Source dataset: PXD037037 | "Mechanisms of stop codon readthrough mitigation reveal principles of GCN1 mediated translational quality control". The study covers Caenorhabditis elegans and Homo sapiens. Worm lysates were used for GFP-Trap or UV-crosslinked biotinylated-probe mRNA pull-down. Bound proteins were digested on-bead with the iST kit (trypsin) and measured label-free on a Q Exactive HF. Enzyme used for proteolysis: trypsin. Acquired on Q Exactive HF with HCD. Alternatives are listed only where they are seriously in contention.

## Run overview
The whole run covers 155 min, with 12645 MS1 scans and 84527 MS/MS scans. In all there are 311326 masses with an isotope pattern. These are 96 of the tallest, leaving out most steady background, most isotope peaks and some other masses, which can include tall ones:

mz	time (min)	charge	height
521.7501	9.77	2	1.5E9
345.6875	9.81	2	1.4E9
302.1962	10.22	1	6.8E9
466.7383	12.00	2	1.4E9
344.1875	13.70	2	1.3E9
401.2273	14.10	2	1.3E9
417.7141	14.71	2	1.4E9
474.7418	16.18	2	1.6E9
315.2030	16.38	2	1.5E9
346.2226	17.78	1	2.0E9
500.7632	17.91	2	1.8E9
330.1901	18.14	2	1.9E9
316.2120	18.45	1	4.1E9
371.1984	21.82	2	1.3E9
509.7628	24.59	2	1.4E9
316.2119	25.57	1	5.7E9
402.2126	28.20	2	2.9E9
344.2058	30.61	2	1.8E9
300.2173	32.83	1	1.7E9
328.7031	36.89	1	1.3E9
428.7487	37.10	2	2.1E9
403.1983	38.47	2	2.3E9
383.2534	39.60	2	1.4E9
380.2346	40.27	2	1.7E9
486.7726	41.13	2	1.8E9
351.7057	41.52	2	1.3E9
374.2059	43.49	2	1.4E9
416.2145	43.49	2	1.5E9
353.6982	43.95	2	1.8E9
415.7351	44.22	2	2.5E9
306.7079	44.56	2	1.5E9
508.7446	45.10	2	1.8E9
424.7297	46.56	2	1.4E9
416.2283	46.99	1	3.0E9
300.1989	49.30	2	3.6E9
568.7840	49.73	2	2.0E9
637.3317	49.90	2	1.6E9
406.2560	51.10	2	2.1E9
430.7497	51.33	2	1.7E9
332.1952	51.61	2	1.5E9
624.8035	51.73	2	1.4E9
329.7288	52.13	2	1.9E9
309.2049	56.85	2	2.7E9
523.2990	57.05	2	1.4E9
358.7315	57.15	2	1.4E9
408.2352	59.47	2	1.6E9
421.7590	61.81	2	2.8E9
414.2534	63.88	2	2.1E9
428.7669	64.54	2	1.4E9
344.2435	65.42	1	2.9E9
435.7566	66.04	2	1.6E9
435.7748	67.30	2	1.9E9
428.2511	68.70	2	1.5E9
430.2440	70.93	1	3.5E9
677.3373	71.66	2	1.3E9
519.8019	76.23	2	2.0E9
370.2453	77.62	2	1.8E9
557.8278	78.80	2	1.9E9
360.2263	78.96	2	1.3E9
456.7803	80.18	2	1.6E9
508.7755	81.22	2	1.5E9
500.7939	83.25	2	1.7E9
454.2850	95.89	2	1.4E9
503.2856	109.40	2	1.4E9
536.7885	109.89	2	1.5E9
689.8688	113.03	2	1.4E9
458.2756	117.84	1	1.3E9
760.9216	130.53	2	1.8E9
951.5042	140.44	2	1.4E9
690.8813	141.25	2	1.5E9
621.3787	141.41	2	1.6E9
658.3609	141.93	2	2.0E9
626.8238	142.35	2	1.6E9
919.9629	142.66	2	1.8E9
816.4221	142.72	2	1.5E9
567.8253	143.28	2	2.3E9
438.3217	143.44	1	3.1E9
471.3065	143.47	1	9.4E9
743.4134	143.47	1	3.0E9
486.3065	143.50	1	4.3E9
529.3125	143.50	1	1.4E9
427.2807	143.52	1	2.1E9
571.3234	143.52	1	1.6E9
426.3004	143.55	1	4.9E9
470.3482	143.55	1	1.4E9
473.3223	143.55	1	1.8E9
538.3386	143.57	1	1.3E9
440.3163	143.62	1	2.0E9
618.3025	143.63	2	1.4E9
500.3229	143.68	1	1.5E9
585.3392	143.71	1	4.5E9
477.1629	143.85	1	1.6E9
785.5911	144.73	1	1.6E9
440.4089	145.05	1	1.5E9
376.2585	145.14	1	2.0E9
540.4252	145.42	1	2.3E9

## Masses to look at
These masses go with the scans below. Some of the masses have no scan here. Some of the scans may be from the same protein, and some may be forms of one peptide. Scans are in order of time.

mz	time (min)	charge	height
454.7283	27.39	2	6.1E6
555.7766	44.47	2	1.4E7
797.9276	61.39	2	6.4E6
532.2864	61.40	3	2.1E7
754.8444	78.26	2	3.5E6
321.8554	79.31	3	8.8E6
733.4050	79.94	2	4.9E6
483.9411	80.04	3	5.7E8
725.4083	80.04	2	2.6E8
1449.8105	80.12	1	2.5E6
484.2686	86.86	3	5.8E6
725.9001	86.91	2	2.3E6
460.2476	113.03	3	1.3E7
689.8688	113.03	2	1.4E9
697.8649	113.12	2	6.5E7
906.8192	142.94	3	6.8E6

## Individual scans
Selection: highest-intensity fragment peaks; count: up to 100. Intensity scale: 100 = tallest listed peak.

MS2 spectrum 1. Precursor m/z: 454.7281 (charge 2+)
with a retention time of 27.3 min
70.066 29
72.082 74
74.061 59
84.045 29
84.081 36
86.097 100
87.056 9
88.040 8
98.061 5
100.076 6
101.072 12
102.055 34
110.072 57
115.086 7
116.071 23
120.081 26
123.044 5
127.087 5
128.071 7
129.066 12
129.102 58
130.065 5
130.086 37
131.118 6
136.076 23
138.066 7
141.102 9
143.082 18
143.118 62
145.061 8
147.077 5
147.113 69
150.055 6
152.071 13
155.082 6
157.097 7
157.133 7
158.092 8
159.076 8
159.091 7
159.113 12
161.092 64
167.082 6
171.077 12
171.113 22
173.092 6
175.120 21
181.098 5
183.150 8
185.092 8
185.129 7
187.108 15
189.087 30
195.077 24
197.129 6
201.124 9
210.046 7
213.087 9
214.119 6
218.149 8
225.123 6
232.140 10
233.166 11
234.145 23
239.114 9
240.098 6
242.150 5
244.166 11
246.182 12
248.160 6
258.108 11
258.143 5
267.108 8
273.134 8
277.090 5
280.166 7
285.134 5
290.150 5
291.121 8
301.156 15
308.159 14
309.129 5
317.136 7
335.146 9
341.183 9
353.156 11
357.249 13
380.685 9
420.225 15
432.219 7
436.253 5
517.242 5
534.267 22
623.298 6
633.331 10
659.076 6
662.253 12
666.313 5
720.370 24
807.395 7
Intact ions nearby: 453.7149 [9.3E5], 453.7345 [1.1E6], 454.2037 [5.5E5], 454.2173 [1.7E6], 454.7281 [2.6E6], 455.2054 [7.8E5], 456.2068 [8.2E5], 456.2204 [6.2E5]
Fragment assignments:
* 72.082 = V immonium
* 74.061 = a1
* 84.081 = K-NH3 immonium
* 87.056 = N immonium
* 129.102 = y1-H2O
* 130.086 = y1-NH3
* 147.113 = y1
* 159.091 = W immonium
* 161.092 = a2
* 171.077 = b2-H2O
* 189.087 = b2
* 234.145 = y2
* 258.108 = b3-H2O
* 420.225 = y3
* 517.242 = y4-NH3
* 534.267 = y4
* 633.331 = y5
* 720.370 = y6
* 807.395 = y7
Best candidate: TSSVNWSK
Probability correct: 0.99

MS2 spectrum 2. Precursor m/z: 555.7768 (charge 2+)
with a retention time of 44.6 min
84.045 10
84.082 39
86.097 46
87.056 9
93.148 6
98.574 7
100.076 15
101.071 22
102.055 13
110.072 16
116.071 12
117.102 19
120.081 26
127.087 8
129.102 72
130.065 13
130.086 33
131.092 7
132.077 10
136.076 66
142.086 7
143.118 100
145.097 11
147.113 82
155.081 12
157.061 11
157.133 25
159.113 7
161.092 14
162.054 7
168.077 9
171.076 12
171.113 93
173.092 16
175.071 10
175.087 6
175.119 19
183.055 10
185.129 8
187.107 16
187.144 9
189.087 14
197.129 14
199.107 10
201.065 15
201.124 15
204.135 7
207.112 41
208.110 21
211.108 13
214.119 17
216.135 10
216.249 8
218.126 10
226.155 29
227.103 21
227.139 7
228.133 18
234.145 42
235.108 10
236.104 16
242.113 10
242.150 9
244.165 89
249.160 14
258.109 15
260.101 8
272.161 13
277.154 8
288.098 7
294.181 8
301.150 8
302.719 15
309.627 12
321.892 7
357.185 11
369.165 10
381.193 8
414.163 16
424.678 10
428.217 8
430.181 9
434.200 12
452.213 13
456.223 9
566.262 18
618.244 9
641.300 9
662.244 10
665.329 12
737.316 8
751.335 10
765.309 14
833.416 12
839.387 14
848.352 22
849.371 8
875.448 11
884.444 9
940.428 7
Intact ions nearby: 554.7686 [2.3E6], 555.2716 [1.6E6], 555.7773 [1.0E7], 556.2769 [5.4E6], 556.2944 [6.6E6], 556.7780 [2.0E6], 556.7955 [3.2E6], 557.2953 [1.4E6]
Fragment assignments:
* 84.082 = K-NH3 immonium
* 87.056 = N immonium
* 129.102 = y1-H2O
* 130.086 = y1-NH3
* 143.118 = a2
* 147.113 = y1
* 171.113 = b2
* 216.135 = y2-H2O
* 234.145 = y2
* 244.165 = a3
* 272.161 = b3
* 301.150 = int. SVN
* 428.217 = b5-H2O
* 434.200 = y3-H2O
* 452.213 = y3
* 566.262 = y4
* 665.329 = y5
* 839.387 = y7
* 940.428 = y8
Best candidate: VATSSVNW[Dioxidation]SK
Probability correct: 0.90

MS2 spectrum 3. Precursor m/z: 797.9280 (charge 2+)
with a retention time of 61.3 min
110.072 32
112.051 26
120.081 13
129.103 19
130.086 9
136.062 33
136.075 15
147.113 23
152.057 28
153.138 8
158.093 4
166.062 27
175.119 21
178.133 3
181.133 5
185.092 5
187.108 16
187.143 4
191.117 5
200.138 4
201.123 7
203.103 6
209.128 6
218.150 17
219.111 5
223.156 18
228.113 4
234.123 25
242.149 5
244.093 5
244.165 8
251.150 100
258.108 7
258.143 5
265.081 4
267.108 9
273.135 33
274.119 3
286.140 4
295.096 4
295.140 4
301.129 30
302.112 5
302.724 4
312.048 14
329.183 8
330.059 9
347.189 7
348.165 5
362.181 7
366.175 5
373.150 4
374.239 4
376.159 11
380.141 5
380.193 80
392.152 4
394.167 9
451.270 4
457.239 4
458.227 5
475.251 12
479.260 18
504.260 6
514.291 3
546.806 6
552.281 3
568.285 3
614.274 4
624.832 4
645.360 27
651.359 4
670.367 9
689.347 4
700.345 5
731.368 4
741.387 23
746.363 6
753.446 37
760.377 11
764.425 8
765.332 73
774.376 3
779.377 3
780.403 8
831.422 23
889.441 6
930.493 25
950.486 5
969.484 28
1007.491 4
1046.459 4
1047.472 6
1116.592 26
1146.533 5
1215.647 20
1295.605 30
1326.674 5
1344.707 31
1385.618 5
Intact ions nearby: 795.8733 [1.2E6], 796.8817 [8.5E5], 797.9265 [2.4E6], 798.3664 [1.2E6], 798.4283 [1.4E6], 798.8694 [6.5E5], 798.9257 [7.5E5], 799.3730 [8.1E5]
Fragment assignments:
* 110.072 = H immonium
* 129.103 = y1-H2O
* 130.086 = y1-NH3
* 147.113 = y1
* 200.138 = y2-H2O
* 201.123 = y2-NH3
* 218.150 = y2
* 223.156 = a2
* 242.149 = int. LQ
* 244.093 = int. ADG
* 251.150 = b2
* 258.108 = int. QE
* 267.108 = int. HE
* 286.140 = int. VAD
* 329.183 = y3-H2O
* 347.189 = y3
* 348.165 = int. HEV-H2O
* 362.181 = b3-H2O
* 366.175 = int. HEV
* 380.193 = b3
* 457.239 = y4-H2O
* 458.227 = y4-NH3
* 475.251 = y4
* 479.260 = b4
* 504.260 = b9++
* 514.291 = int. EVK[Carboxymethyl]V
* 552.281 = b10-NH3++
* 624.832 = b11++
* 645.360 = y6
* 689.347 = b12++
* 741.387 = y13++
* 760.377 = y7
* 764.425 = b6
* 831.422 = y8
* 930.493 = y9
* 950.486 = b8
* 1116.592 = y10
* 1215.647 = y11
* 1326.674 = y12-H2O
* 1344.707 = y12
Best candidate: LHEVK[Carboxymethyl]VADGLQEAK
Probability correct: 0.75

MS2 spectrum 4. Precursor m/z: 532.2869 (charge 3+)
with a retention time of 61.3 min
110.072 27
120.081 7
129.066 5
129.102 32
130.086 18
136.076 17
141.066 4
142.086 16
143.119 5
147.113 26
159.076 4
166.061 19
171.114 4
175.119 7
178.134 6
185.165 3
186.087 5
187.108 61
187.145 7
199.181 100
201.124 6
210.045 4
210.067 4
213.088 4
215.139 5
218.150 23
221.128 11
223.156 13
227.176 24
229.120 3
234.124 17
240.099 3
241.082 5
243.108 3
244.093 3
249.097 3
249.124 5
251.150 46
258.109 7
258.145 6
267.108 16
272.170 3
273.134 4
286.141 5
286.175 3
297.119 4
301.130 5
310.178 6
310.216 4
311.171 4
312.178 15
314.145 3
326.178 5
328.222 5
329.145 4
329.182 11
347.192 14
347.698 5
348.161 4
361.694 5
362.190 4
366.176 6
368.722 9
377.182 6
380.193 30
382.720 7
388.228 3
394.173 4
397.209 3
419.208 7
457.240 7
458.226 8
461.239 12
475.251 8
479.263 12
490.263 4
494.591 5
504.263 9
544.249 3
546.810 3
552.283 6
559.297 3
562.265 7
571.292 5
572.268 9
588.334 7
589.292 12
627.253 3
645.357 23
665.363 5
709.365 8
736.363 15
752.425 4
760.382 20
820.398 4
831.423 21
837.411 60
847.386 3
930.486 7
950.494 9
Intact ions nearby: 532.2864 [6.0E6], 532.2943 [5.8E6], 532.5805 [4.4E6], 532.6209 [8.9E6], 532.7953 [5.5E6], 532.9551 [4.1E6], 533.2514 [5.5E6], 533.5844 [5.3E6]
Fragment assignments:
* 110.072 = H immonium
* 129.102 = y1-H2O
* 130.086 = y1-NH3
* 147.113 = y1
* 201.124 = y2-NH3
* 218.150 = y2
* 223.156 = a2
* 244.093 = int. ADG
* 251.150 = b2
* 286.141 = int. VAD
* 329.145 = int. QEA
* 329.182 = y3-H2O
* 347.192 = y3
* 366.176 = int. HEV
* 380.193 = b3
* 382.720 = b6++
* 457.240 = y4-H2O
* 458.226 = y4-NH3
* 475.251 = y4
* 479.263 = b4
* 494.591 = y13+++
* 504.263 = b9++
* 588.334 = y5
* 645.357 = y6
* 665.363 = b5
* 760.382 = y7
* 831.423 = y8
* 930.486 = y9
* 950.494 = b8
Best candidate: LHEVK[Carboxymethyl]VADGLQEAK
Probability correct: 0.75

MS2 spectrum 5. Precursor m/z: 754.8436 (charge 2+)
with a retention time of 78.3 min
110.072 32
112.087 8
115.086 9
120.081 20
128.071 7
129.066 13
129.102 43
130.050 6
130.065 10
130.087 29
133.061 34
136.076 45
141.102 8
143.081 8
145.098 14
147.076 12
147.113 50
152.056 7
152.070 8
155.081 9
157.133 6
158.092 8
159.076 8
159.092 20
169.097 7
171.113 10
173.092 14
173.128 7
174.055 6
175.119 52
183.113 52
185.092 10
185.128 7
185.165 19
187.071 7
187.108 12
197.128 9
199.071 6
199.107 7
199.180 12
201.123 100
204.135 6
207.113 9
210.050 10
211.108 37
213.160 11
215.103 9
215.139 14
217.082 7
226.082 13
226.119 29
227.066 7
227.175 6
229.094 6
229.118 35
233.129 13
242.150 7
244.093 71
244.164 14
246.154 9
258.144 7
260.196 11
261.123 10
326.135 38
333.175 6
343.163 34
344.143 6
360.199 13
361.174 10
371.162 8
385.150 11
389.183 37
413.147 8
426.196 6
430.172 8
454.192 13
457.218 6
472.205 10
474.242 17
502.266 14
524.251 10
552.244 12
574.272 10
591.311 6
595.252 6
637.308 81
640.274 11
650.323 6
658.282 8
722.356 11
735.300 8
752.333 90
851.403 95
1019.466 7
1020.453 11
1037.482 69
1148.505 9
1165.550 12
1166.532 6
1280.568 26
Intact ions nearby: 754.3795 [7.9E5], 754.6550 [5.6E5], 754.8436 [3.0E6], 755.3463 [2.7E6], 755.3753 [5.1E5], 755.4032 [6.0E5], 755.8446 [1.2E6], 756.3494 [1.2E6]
Fragment assignments:
* 112.087 = R-NH3 immonium
* 136.076 = Y immonium
* 158.092 = y1-NH3
* 159.092 = W immonium
* 175.119 = y1
* 187.108 = int. VD-CO
* 201.123 = a2
* 211.108 = b2-H2O
* 215.103 = int. VD
* 229.094 = int. NN
* 229.118 = b2
* 244.093 = int. DQ
* 246.154 = y2
* 326.135 = b3-H2O
* 343.163 = int. VDQ
* 344.143 = b3
* 360.199 = y3
* 430.172 = int. DQW
* 454.192 = b4-H2O
* 457.218 = y4-NH3
* 472.205 = b4
* 474.242 = y4
* 574.272 = y9-H2O++
* 637.308 = y5
* 640.274 = b5-H2O
* 658.282 = b5
* 735.300 = y6-NH3
* 752.333 = y6
* 851.403 = y7
* 1019.466 = y8-H2O
* 1020.453 = y8-NH3
* 1037.482 = y8
* 1148.505 = y9-NH3
* 1165.550 = y9
* 1280.568 = y10
Best candidate: EVDQWVDYNNAR
Probability correct: 0.99

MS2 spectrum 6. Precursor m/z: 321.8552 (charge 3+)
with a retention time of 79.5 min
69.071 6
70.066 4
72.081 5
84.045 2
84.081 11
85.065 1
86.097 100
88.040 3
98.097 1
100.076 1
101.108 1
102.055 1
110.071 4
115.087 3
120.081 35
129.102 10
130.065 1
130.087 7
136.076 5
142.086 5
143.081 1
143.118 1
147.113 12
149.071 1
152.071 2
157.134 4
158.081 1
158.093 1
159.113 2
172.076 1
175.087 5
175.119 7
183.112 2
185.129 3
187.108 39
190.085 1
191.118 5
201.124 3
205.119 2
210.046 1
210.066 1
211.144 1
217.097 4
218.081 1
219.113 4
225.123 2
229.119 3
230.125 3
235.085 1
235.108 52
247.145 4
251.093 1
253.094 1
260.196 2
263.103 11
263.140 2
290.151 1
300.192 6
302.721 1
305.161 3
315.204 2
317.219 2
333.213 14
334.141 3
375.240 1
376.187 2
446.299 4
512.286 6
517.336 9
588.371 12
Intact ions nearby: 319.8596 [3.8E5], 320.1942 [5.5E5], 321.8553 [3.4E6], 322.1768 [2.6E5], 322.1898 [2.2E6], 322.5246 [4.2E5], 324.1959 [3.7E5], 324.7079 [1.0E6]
Fragment assignments:
* 84.081 = K-NH3 immonium
* 86.097 = L/I immonium
* 88.040 = D immonium
* 101.108 = K immonium
* 115.087 = int. AA-CO
* 120.081 = F immonium
* 129.102 = y1-H2O
* 130.087 = y1-NH3
* 143.081 = int. AA
* 147.113 = y1
* 157.134 = int. AL-CO
* 185.129 = int. AL
* 191.118 = int. FA-CO
* 201.124 = a2
* 219.113 = int. FA
* 229.119 = b2
* 235.108 = int. DF-CO
* 263.103 = int. DF
* 290.151 = int. FAA
* 300.192 = int. LK[Carboxymethyl]
* 315.204 = y2-H2O
* 333.213 = y2
* 334.141 = int. DFA
* 376.187 = b3
* 446.299 = y3
* 517.336 = y4
* 588.371 = y5
Best candidate: IDFAALK[Carboxymethyl]K
Probability correct: 0.75

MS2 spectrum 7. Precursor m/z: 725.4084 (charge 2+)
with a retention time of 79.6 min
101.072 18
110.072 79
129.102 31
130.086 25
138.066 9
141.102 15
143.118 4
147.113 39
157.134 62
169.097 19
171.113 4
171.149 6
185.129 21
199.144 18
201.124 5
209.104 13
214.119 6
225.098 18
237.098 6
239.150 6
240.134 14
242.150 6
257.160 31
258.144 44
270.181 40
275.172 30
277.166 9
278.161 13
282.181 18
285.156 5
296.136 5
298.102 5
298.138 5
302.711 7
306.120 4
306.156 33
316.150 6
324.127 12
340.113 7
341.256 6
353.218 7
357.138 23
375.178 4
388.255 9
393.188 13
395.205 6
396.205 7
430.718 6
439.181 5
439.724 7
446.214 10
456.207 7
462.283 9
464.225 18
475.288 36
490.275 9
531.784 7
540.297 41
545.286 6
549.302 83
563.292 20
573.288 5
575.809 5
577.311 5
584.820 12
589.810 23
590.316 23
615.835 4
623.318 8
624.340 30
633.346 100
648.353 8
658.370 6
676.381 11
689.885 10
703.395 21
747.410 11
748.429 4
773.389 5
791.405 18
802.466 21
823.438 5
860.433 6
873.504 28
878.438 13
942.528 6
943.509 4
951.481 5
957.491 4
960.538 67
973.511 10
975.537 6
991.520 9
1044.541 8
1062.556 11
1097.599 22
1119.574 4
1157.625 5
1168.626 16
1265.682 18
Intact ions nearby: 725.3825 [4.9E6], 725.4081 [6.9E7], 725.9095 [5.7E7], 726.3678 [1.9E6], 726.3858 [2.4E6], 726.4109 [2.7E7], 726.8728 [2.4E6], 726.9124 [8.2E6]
Fragment assignments:
* 101.072 = Q immonium
* 110.072 = H immonium
* 129.102 = y1-H2O
* 130.086 = y1-NH3
* 141.102 = int. PA-CO
* 143.118 = int. AV-CO
* 147.113 = y1
* 157.134 = a2
* 169.097 = int. PA
* 171.113 = int. AV
* 185.129 = b2
* 201.124 = int. SL
* 209.104 = int. AH
* 225.098 = int. HS
* 242.150 = int. LQ
* 257.160 = y2-H2O
* 258.144 = y2-NH3
* 275.172 = y2
* 282.181 = b3
* 296.136 = int. AHS
* 298.138 = int. LDS-H2O
* 306.156 = int. PAH
* 316.150 = int. LDS
* 353.218 = b4
* 388.255 = y3
* 393.188 = int. PAHS
* 395.205 = int. HSAV
* 462.283 = a5
* 464.225 = int. PAHSA
* 475.288 = y4
* 490.275 = b5
* 531.784 = b11++
* 540.297 = y10-H2O++
* 549.302 = y10++
* 563.292 = int. PAHSAV
* 573.288 = y5-NH3
* 575.809 = y11-H2O++
* 577.311 = b6
* 584.820 = y11++
* 590.316 = y5
* 624.340 = y12-H2O++
* 633.346 = y12++
* 648.353 = b7
* 689.885 = y13++
* 703.395 = y6
* 747.410 = b8
* 802.466 = y7
* 873.504 = y8
* 942.528 = y9-H2O
* 943.509 = y9-NH3
* 960.538 = y9
* 975.537 = b10
* 1044.541 = b11-H2O
* 1062.556 = b11
* 1097.599 = y10
* 1157.625 = b12-H2O
* 1168.626 = y11
* 1265.682 = y12
Best candidate: ALPAHSAVLDSLQK
Probability correct: 0.99

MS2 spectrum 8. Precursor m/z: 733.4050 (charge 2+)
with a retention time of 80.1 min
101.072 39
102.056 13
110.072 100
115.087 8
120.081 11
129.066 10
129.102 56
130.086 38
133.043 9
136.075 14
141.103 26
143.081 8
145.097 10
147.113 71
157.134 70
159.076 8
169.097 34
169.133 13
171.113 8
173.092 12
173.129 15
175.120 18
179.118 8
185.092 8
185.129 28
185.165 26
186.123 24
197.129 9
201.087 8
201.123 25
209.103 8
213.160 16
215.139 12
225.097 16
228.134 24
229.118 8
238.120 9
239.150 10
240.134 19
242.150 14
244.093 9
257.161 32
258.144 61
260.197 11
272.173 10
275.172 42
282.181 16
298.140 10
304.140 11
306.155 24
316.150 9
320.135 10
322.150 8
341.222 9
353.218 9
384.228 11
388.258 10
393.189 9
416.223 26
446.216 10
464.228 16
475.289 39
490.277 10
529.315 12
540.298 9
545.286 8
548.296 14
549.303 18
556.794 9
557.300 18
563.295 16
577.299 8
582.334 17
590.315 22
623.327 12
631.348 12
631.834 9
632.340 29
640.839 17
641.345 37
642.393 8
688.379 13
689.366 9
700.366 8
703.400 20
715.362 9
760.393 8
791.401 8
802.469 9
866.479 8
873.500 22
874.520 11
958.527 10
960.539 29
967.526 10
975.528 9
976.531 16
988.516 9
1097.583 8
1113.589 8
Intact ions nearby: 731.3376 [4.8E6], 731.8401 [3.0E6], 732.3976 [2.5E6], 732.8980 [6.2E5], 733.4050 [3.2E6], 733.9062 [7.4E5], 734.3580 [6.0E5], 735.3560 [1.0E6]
Fragment assignments:
* 101.072 = Q immonium
* 110.072 = H immonium
* 129.102 = y1-H2O
* 130.086 = y1-NH3
* 147.113 = y1
* 157.134 = a2
* 185.129 = b2
* 257.161 = y2-H2O
* 258.144 = y2-NH3
* 275.172 = y2
* 282.181 = b3
* 298.140 = int. LDS-H2O
* 316.150 = int. LDS
* 322.150 = int. PAH[Oxidation]
* 353.218 = b4
* 388.258 = y3
* 475.289 = y4
* 548.296 = y10-H2O++
* 557.300 = y10++
* 590.315 = y5
* 632.340 = y12-H2O++
* 641.345 = y12++
* 703.400 = y6
* 802.469 = y7
* 873.500 = y8
* 960.539 = y9
* 1113.589 = y10
Best candidate: ALPAH[Oxidation]SAVLDSLQK
Probability correct: 0.30

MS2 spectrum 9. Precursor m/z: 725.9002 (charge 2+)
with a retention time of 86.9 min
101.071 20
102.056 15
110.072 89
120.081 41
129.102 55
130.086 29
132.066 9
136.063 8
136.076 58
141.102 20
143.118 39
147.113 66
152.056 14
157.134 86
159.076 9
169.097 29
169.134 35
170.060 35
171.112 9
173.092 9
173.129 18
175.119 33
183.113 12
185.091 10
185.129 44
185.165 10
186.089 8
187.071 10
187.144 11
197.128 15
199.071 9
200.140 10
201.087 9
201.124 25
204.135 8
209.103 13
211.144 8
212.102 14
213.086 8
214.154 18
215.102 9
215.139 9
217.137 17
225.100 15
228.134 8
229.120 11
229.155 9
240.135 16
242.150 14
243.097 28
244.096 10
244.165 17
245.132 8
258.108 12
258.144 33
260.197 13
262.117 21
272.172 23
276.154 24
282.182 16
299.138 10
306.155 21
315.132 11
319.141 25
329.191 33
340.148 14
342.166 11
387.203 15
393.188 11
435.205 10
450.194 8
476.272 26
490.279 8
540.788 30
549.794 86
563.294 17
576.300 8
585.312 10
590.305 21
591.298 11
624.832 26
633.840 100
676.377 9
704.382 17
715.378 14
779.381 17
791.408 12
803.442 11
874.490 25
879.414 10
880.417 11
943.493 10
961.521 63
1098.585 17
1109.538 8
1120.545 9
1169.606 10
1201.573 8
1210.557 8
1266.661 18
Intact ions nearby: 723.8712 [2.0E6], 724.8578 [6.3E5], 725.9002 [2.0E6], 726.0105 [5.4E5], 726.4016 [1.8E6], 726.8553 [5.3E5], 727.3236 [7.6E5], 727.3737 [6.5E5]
Compared with scan 7, this peptide measures about 0.98 Da heavier. Shared peaks include scan 7's b2, b3, b5 and y1. Shifted by that mass: scan 7's y2 to 276.154, y4 to 476.272, y5 to 591.298, y6 to 704.382, y7 to 803.442.
Fragment assignments:
* 110.072 = H immonium
* 129.102 = y1-H2O
* 130.086 = y1-NH3
* 141.102 = int. PA-CO
* 143.118 = int. AV-CO
* 147.113 = y1
* 157.134 = a2
* 159.076 = int. SA
* 169.097 = int. PA
* 171.112 = int. AV
* 173.129 = int. SL-CO
* 183.113 = int. SL-H2O
* 185.129 = b2
* 201.124 = int. SL
* 209.103 = int. AH
* 211.144 = int. LP
* 225.100 = int. HS
* 229.120 = int. LD
* 258.144 = y2-H2O
* 276.154 = y2
* 282.182 = b3
* 306.155 = int. PAH
* 393.188 = int. PAHS
* 476.272 = y4
* 490.279 = b5
* 540.788 = y10-H2O++
* 549.794 = y10++
* 563.294 = int. PAHSAV
* 576.300 = y11-H2O++
* 585.312 = y11++
* 591.298 = y5
* 624.832 = y12-H2O++
* 633.840 = y12++
* 704.382 = y6
* 803.442 = y7
* 874.490 = y8
* 961.521 = y9
* 1098.585 = y10
* 1169.606 = y11
* 1266.661 = y12
Best candidate: ALPAHSAVLDSLQ[Deamidated]K
Probability correct: 0.99

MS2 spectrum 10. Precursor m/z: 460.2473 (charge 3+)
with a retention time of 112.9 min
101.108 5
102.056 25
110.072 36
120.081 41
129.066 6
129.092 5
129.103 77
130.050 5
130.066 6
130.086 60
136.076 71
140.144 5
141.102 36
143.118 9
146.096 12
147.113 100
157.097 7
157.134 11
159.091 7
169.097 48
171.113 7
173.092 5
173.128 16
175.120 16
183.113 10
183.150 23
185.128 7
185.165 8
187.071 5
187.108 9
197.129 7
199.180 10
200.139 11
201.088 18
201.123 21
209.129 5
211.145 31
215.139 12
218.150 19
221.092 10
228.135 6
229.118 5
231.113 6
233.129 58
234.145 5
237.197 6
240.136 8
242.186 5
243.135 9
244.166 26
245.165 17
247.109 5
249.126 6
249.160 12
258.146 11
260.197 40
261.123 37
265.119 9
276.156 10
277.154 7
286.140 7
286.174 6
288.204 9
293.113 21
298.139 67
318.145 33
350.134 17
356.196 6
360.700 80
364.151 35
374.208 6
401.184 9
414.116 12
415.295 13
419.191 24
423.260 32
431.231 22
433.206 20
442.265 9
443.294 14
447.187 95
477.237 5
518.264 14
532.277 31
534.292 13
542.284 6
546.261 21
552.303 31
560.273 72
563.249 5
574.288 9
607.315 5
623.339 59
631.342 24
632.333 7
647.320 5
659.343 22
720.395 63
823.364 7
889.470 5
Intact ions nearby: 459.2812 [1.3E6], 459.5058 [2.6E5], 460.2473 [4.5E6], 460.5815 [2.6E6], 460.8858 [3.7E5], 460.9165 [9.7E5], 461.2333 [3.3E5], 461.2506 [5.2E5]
Fragment assignments:
* 101.108 = K immonium
* 102.056 = E immonium
* 129.103 = y1-H2O
* 130.086 = y1-NH3
* 136.076 = Y immonium
* 147.113 = y1
* 183.150 = a2
* 211.145 = b2
* 242.186 = y2-H2O
* 260.197 = y2
* 286.140 = int. GEV
* 298.139 = int. PAE
* 318.145 = int. PYG
* 350.134 = int. YGE
* 356.196 = b3-H2O
* 360.700 = y6++
* 364.151 = int. AEY
* 374.208 = b3
* 423.260 = y3
* 431.231 = b4
* 447.187 = int. PYGE
* 477.237 = int. AEYL
* 532.277 = a5
* 534.292 = y4-H2O
* 552.303 = y4
* 560.273 = b5
* 574.288 = int. PAEYL
* 623.339 = y5
* 631.342 = a6
* 659.343 = b6
* 720.395 = y6
Best candidate: IPYGEVPAEYLK
Probability correct: 0.99

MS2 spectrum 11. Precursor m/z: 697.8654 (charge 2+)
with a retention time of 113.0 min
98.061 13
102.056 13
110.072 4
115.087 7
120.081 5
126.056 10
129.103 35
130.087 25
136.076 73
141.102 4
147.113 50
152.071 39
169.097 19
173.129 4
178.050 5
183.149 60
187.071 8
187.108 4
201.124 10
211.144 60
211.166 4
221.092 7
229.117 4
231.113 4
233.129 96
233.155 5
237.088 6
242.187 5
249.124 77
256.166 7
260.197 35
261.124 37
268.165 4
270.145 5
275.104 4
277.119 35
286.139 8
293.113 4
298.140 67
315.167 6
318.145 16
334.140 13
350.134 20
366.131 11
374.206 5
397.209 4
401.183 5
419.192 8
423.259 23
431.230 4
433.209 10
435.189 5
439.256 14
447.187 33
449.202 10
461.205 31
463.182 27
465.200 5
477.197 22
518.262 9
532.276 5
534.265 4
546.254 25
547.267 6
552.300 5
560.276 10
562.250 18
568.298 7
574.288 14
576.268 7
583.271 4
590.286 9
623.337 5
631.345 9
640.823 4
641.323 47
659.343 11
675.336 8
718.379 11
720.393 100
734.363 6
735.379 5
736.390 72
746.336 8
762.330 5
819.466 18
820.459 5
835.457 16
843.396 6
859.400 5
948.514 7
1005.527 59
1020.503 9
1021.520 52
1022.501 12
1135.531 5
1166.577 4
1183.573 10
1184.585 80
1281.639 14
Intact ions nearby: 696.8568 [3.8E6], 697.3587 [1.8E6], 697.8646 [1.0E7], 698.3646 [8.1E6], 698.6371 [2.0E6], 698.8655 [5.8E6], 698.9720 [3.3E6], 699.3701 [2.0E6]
Against scan 10, the neutral mass is about 16.00 Da heavier. The peaks in common include that scan's b4, b5, b6, y1, y2, y3, y4 and y5. Moved by the same mass: scan 10's y6 to 736.390.
Fragment assignments:
* 102.056 = E immonium
* 129.103 = y1-H2O
* 130.087 = y1-NH3
* 136.076 = Y immonium
* 147.113 = y1
* 183.149 = a2
* 211.144 = b2
* 242.187 = y2-H2O
* 260.197 = y2
* 286.139 = int. GEV
* 318.145 = int. PYG
* 350.134 = int. YGE
* 374.206 = b3
* 423.259 = y3
* 431.230 = b4
* 447.187 = int. PYGE
* 449.202 = int. YGEV
* 477.197 = int. P[Oxidation]AEY
* 532.276 = a5
* 546.254 = int. PYGEV
* 552.300 = y4
* 560.276 = b5
* 590.286 = int. P[Oxidation]AEYL
* 623.337 = y5
* 631.345 = a6
* 641.323 = y11++
* 659.343 = b6
* 718.379 = y6-H2O
* 736.390 = y6
* 835.457 = y7
* 1021.520 = y9
* 1135.531 = b10
* 1166.577 = y10-H2O
* 1184.585 = y10
* 1281.639 = y11
Best candidate: IPYGEVP[Oxidation]AEYLK
Probability correct: 0.75

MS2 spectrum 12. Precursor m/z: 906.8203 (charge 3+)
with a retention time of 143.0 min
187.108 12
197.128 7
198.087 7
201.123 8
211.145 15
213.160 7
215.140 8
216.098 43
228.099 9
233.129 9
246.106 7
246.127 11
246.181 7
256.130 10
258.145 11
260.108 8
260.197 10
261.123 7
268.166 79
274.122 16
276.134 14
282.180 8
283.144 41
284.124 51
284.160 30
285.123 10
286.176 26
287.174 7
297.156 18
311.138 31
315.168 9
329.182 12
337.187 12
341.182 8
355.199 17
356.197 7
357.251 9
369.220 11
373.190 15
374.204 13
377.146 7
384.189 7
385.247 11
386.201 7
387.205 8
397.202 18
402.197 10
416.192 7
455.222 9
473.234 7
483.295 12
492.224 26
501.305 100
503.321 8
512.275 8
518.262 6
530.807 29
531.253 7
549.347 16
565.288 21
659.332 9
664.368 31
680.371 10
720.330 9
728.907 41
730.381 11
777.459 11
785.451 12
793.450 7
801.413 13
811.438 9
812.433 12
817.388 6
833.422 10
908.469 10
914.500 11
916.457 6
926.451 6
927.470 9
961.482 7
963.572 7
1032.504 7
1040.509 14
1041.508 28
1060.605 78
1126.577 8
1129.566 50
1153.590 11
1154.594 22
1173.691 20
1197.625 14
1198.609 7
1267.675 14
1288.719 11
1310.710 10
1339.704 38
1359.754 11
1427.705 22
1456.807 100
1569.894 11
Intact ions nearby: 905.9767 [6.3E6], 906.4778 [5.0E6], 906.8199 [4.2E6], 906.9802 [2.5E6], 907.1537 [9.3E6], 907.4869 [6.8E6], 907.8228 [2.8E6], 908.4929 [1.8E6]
Fragment assignments:
* 258.145 = int. SAV
* 260.197 = y2
* 282.180 = int. LPA
* 283.144 = b4-H2O
* 284.124 = int. PAD
* 297.156 = int. VSQ-H2O
* 315.168 = int. VSQ
* 329.182 = int. SQL
* 374.204 = a5
* 384.189 = b5-H2O
* 385.247 = y4-NH3
* 402.197 = b5
* 512.275 = int. DLPK[Carboxymethyl]
* 530.807 = y9++
* 531.253 = b6-H2O
* 664.368 = y6
* 728.907 = y13++
* 730.381 = int. PK[Carboxymethyl]IDFA
* 777.459 = y7
* 785.451 = y14++
* 817.388 = b9-H2O
* 916.457 = b10-H2O
* 1060.605 = y9
* 1173.691 = y10
* 1288.719 = y11
* 1359.754 = y12
* 1456.807 = y13
* 1569.894 = y14
Best candidate: GVSGTFQSAVSQLPADLPK[Carboxymethyl]IDFAALK
Probability correct: 0.40

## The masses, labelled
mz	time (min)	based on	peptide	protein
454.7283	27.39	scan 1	TSSVNWSK	atp-5
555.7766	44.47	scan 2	VATSSVNW[Dioxidation]SK	atp-5
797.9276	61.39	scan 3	LHEVK[Carboxymethyl]VADGLQEAK (uncertain)	atp-5, if the peptide is right
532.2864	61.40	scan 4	LHEVK[Carboxymethyl]VADGLQEAK (uncertain)	atp-5, if the peptide is right
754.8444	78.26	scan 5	EVDQWVDYNNAR	atp-5
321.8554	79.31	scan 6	IDFAALK[Carboxymethyl]K (uncertain)	atp-5, if the peptide is right
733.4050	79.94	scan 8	ALPAH[Oxidation]SAVLDSLQK (only a guess)	atp-5, if the peptide is right
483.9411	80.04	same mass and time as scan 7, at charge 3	ALPAHSAVLDSLQK	atp-5
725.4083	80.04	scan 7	ALPAHSAVLDSLQK	atp-5
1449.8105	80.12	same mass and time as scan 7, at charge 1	ALPAHSAVLDSLQK	atp-5
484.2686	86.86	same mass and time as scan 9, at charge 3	ALPAHSAVLDSLQ[Deamidated]K	atp-5
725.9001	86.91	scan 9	ALPAHSAVLDSLQ[Deamidated]K	atp-5
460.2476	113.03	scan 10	IPYGEVPAEYLK	atp-5
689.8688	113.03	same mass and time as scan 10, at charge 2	IPYGEVPAEYLK	atp-5
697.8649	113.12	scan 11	IPYGEVP[Oxidation]AEYLK (uncertain)	atp-5, if the peptide is right
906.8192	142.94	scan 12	GVSGTFQSAVSQLPADLPK[Carboxymethyl]IDFAALK (only a guess)	atp-5, if the peptide is right

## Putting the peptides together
- Scans 1, 2, 5, 7, 9 and 10: 5 peptides of ATP synthase subunit d, mitochondrial (atp-5, Q17763). These scans cover residues 8-17, 62-75 and 82-105 of its 191 residues. Scans 3, 4, 6, 8, 11 and 12 may belong here too.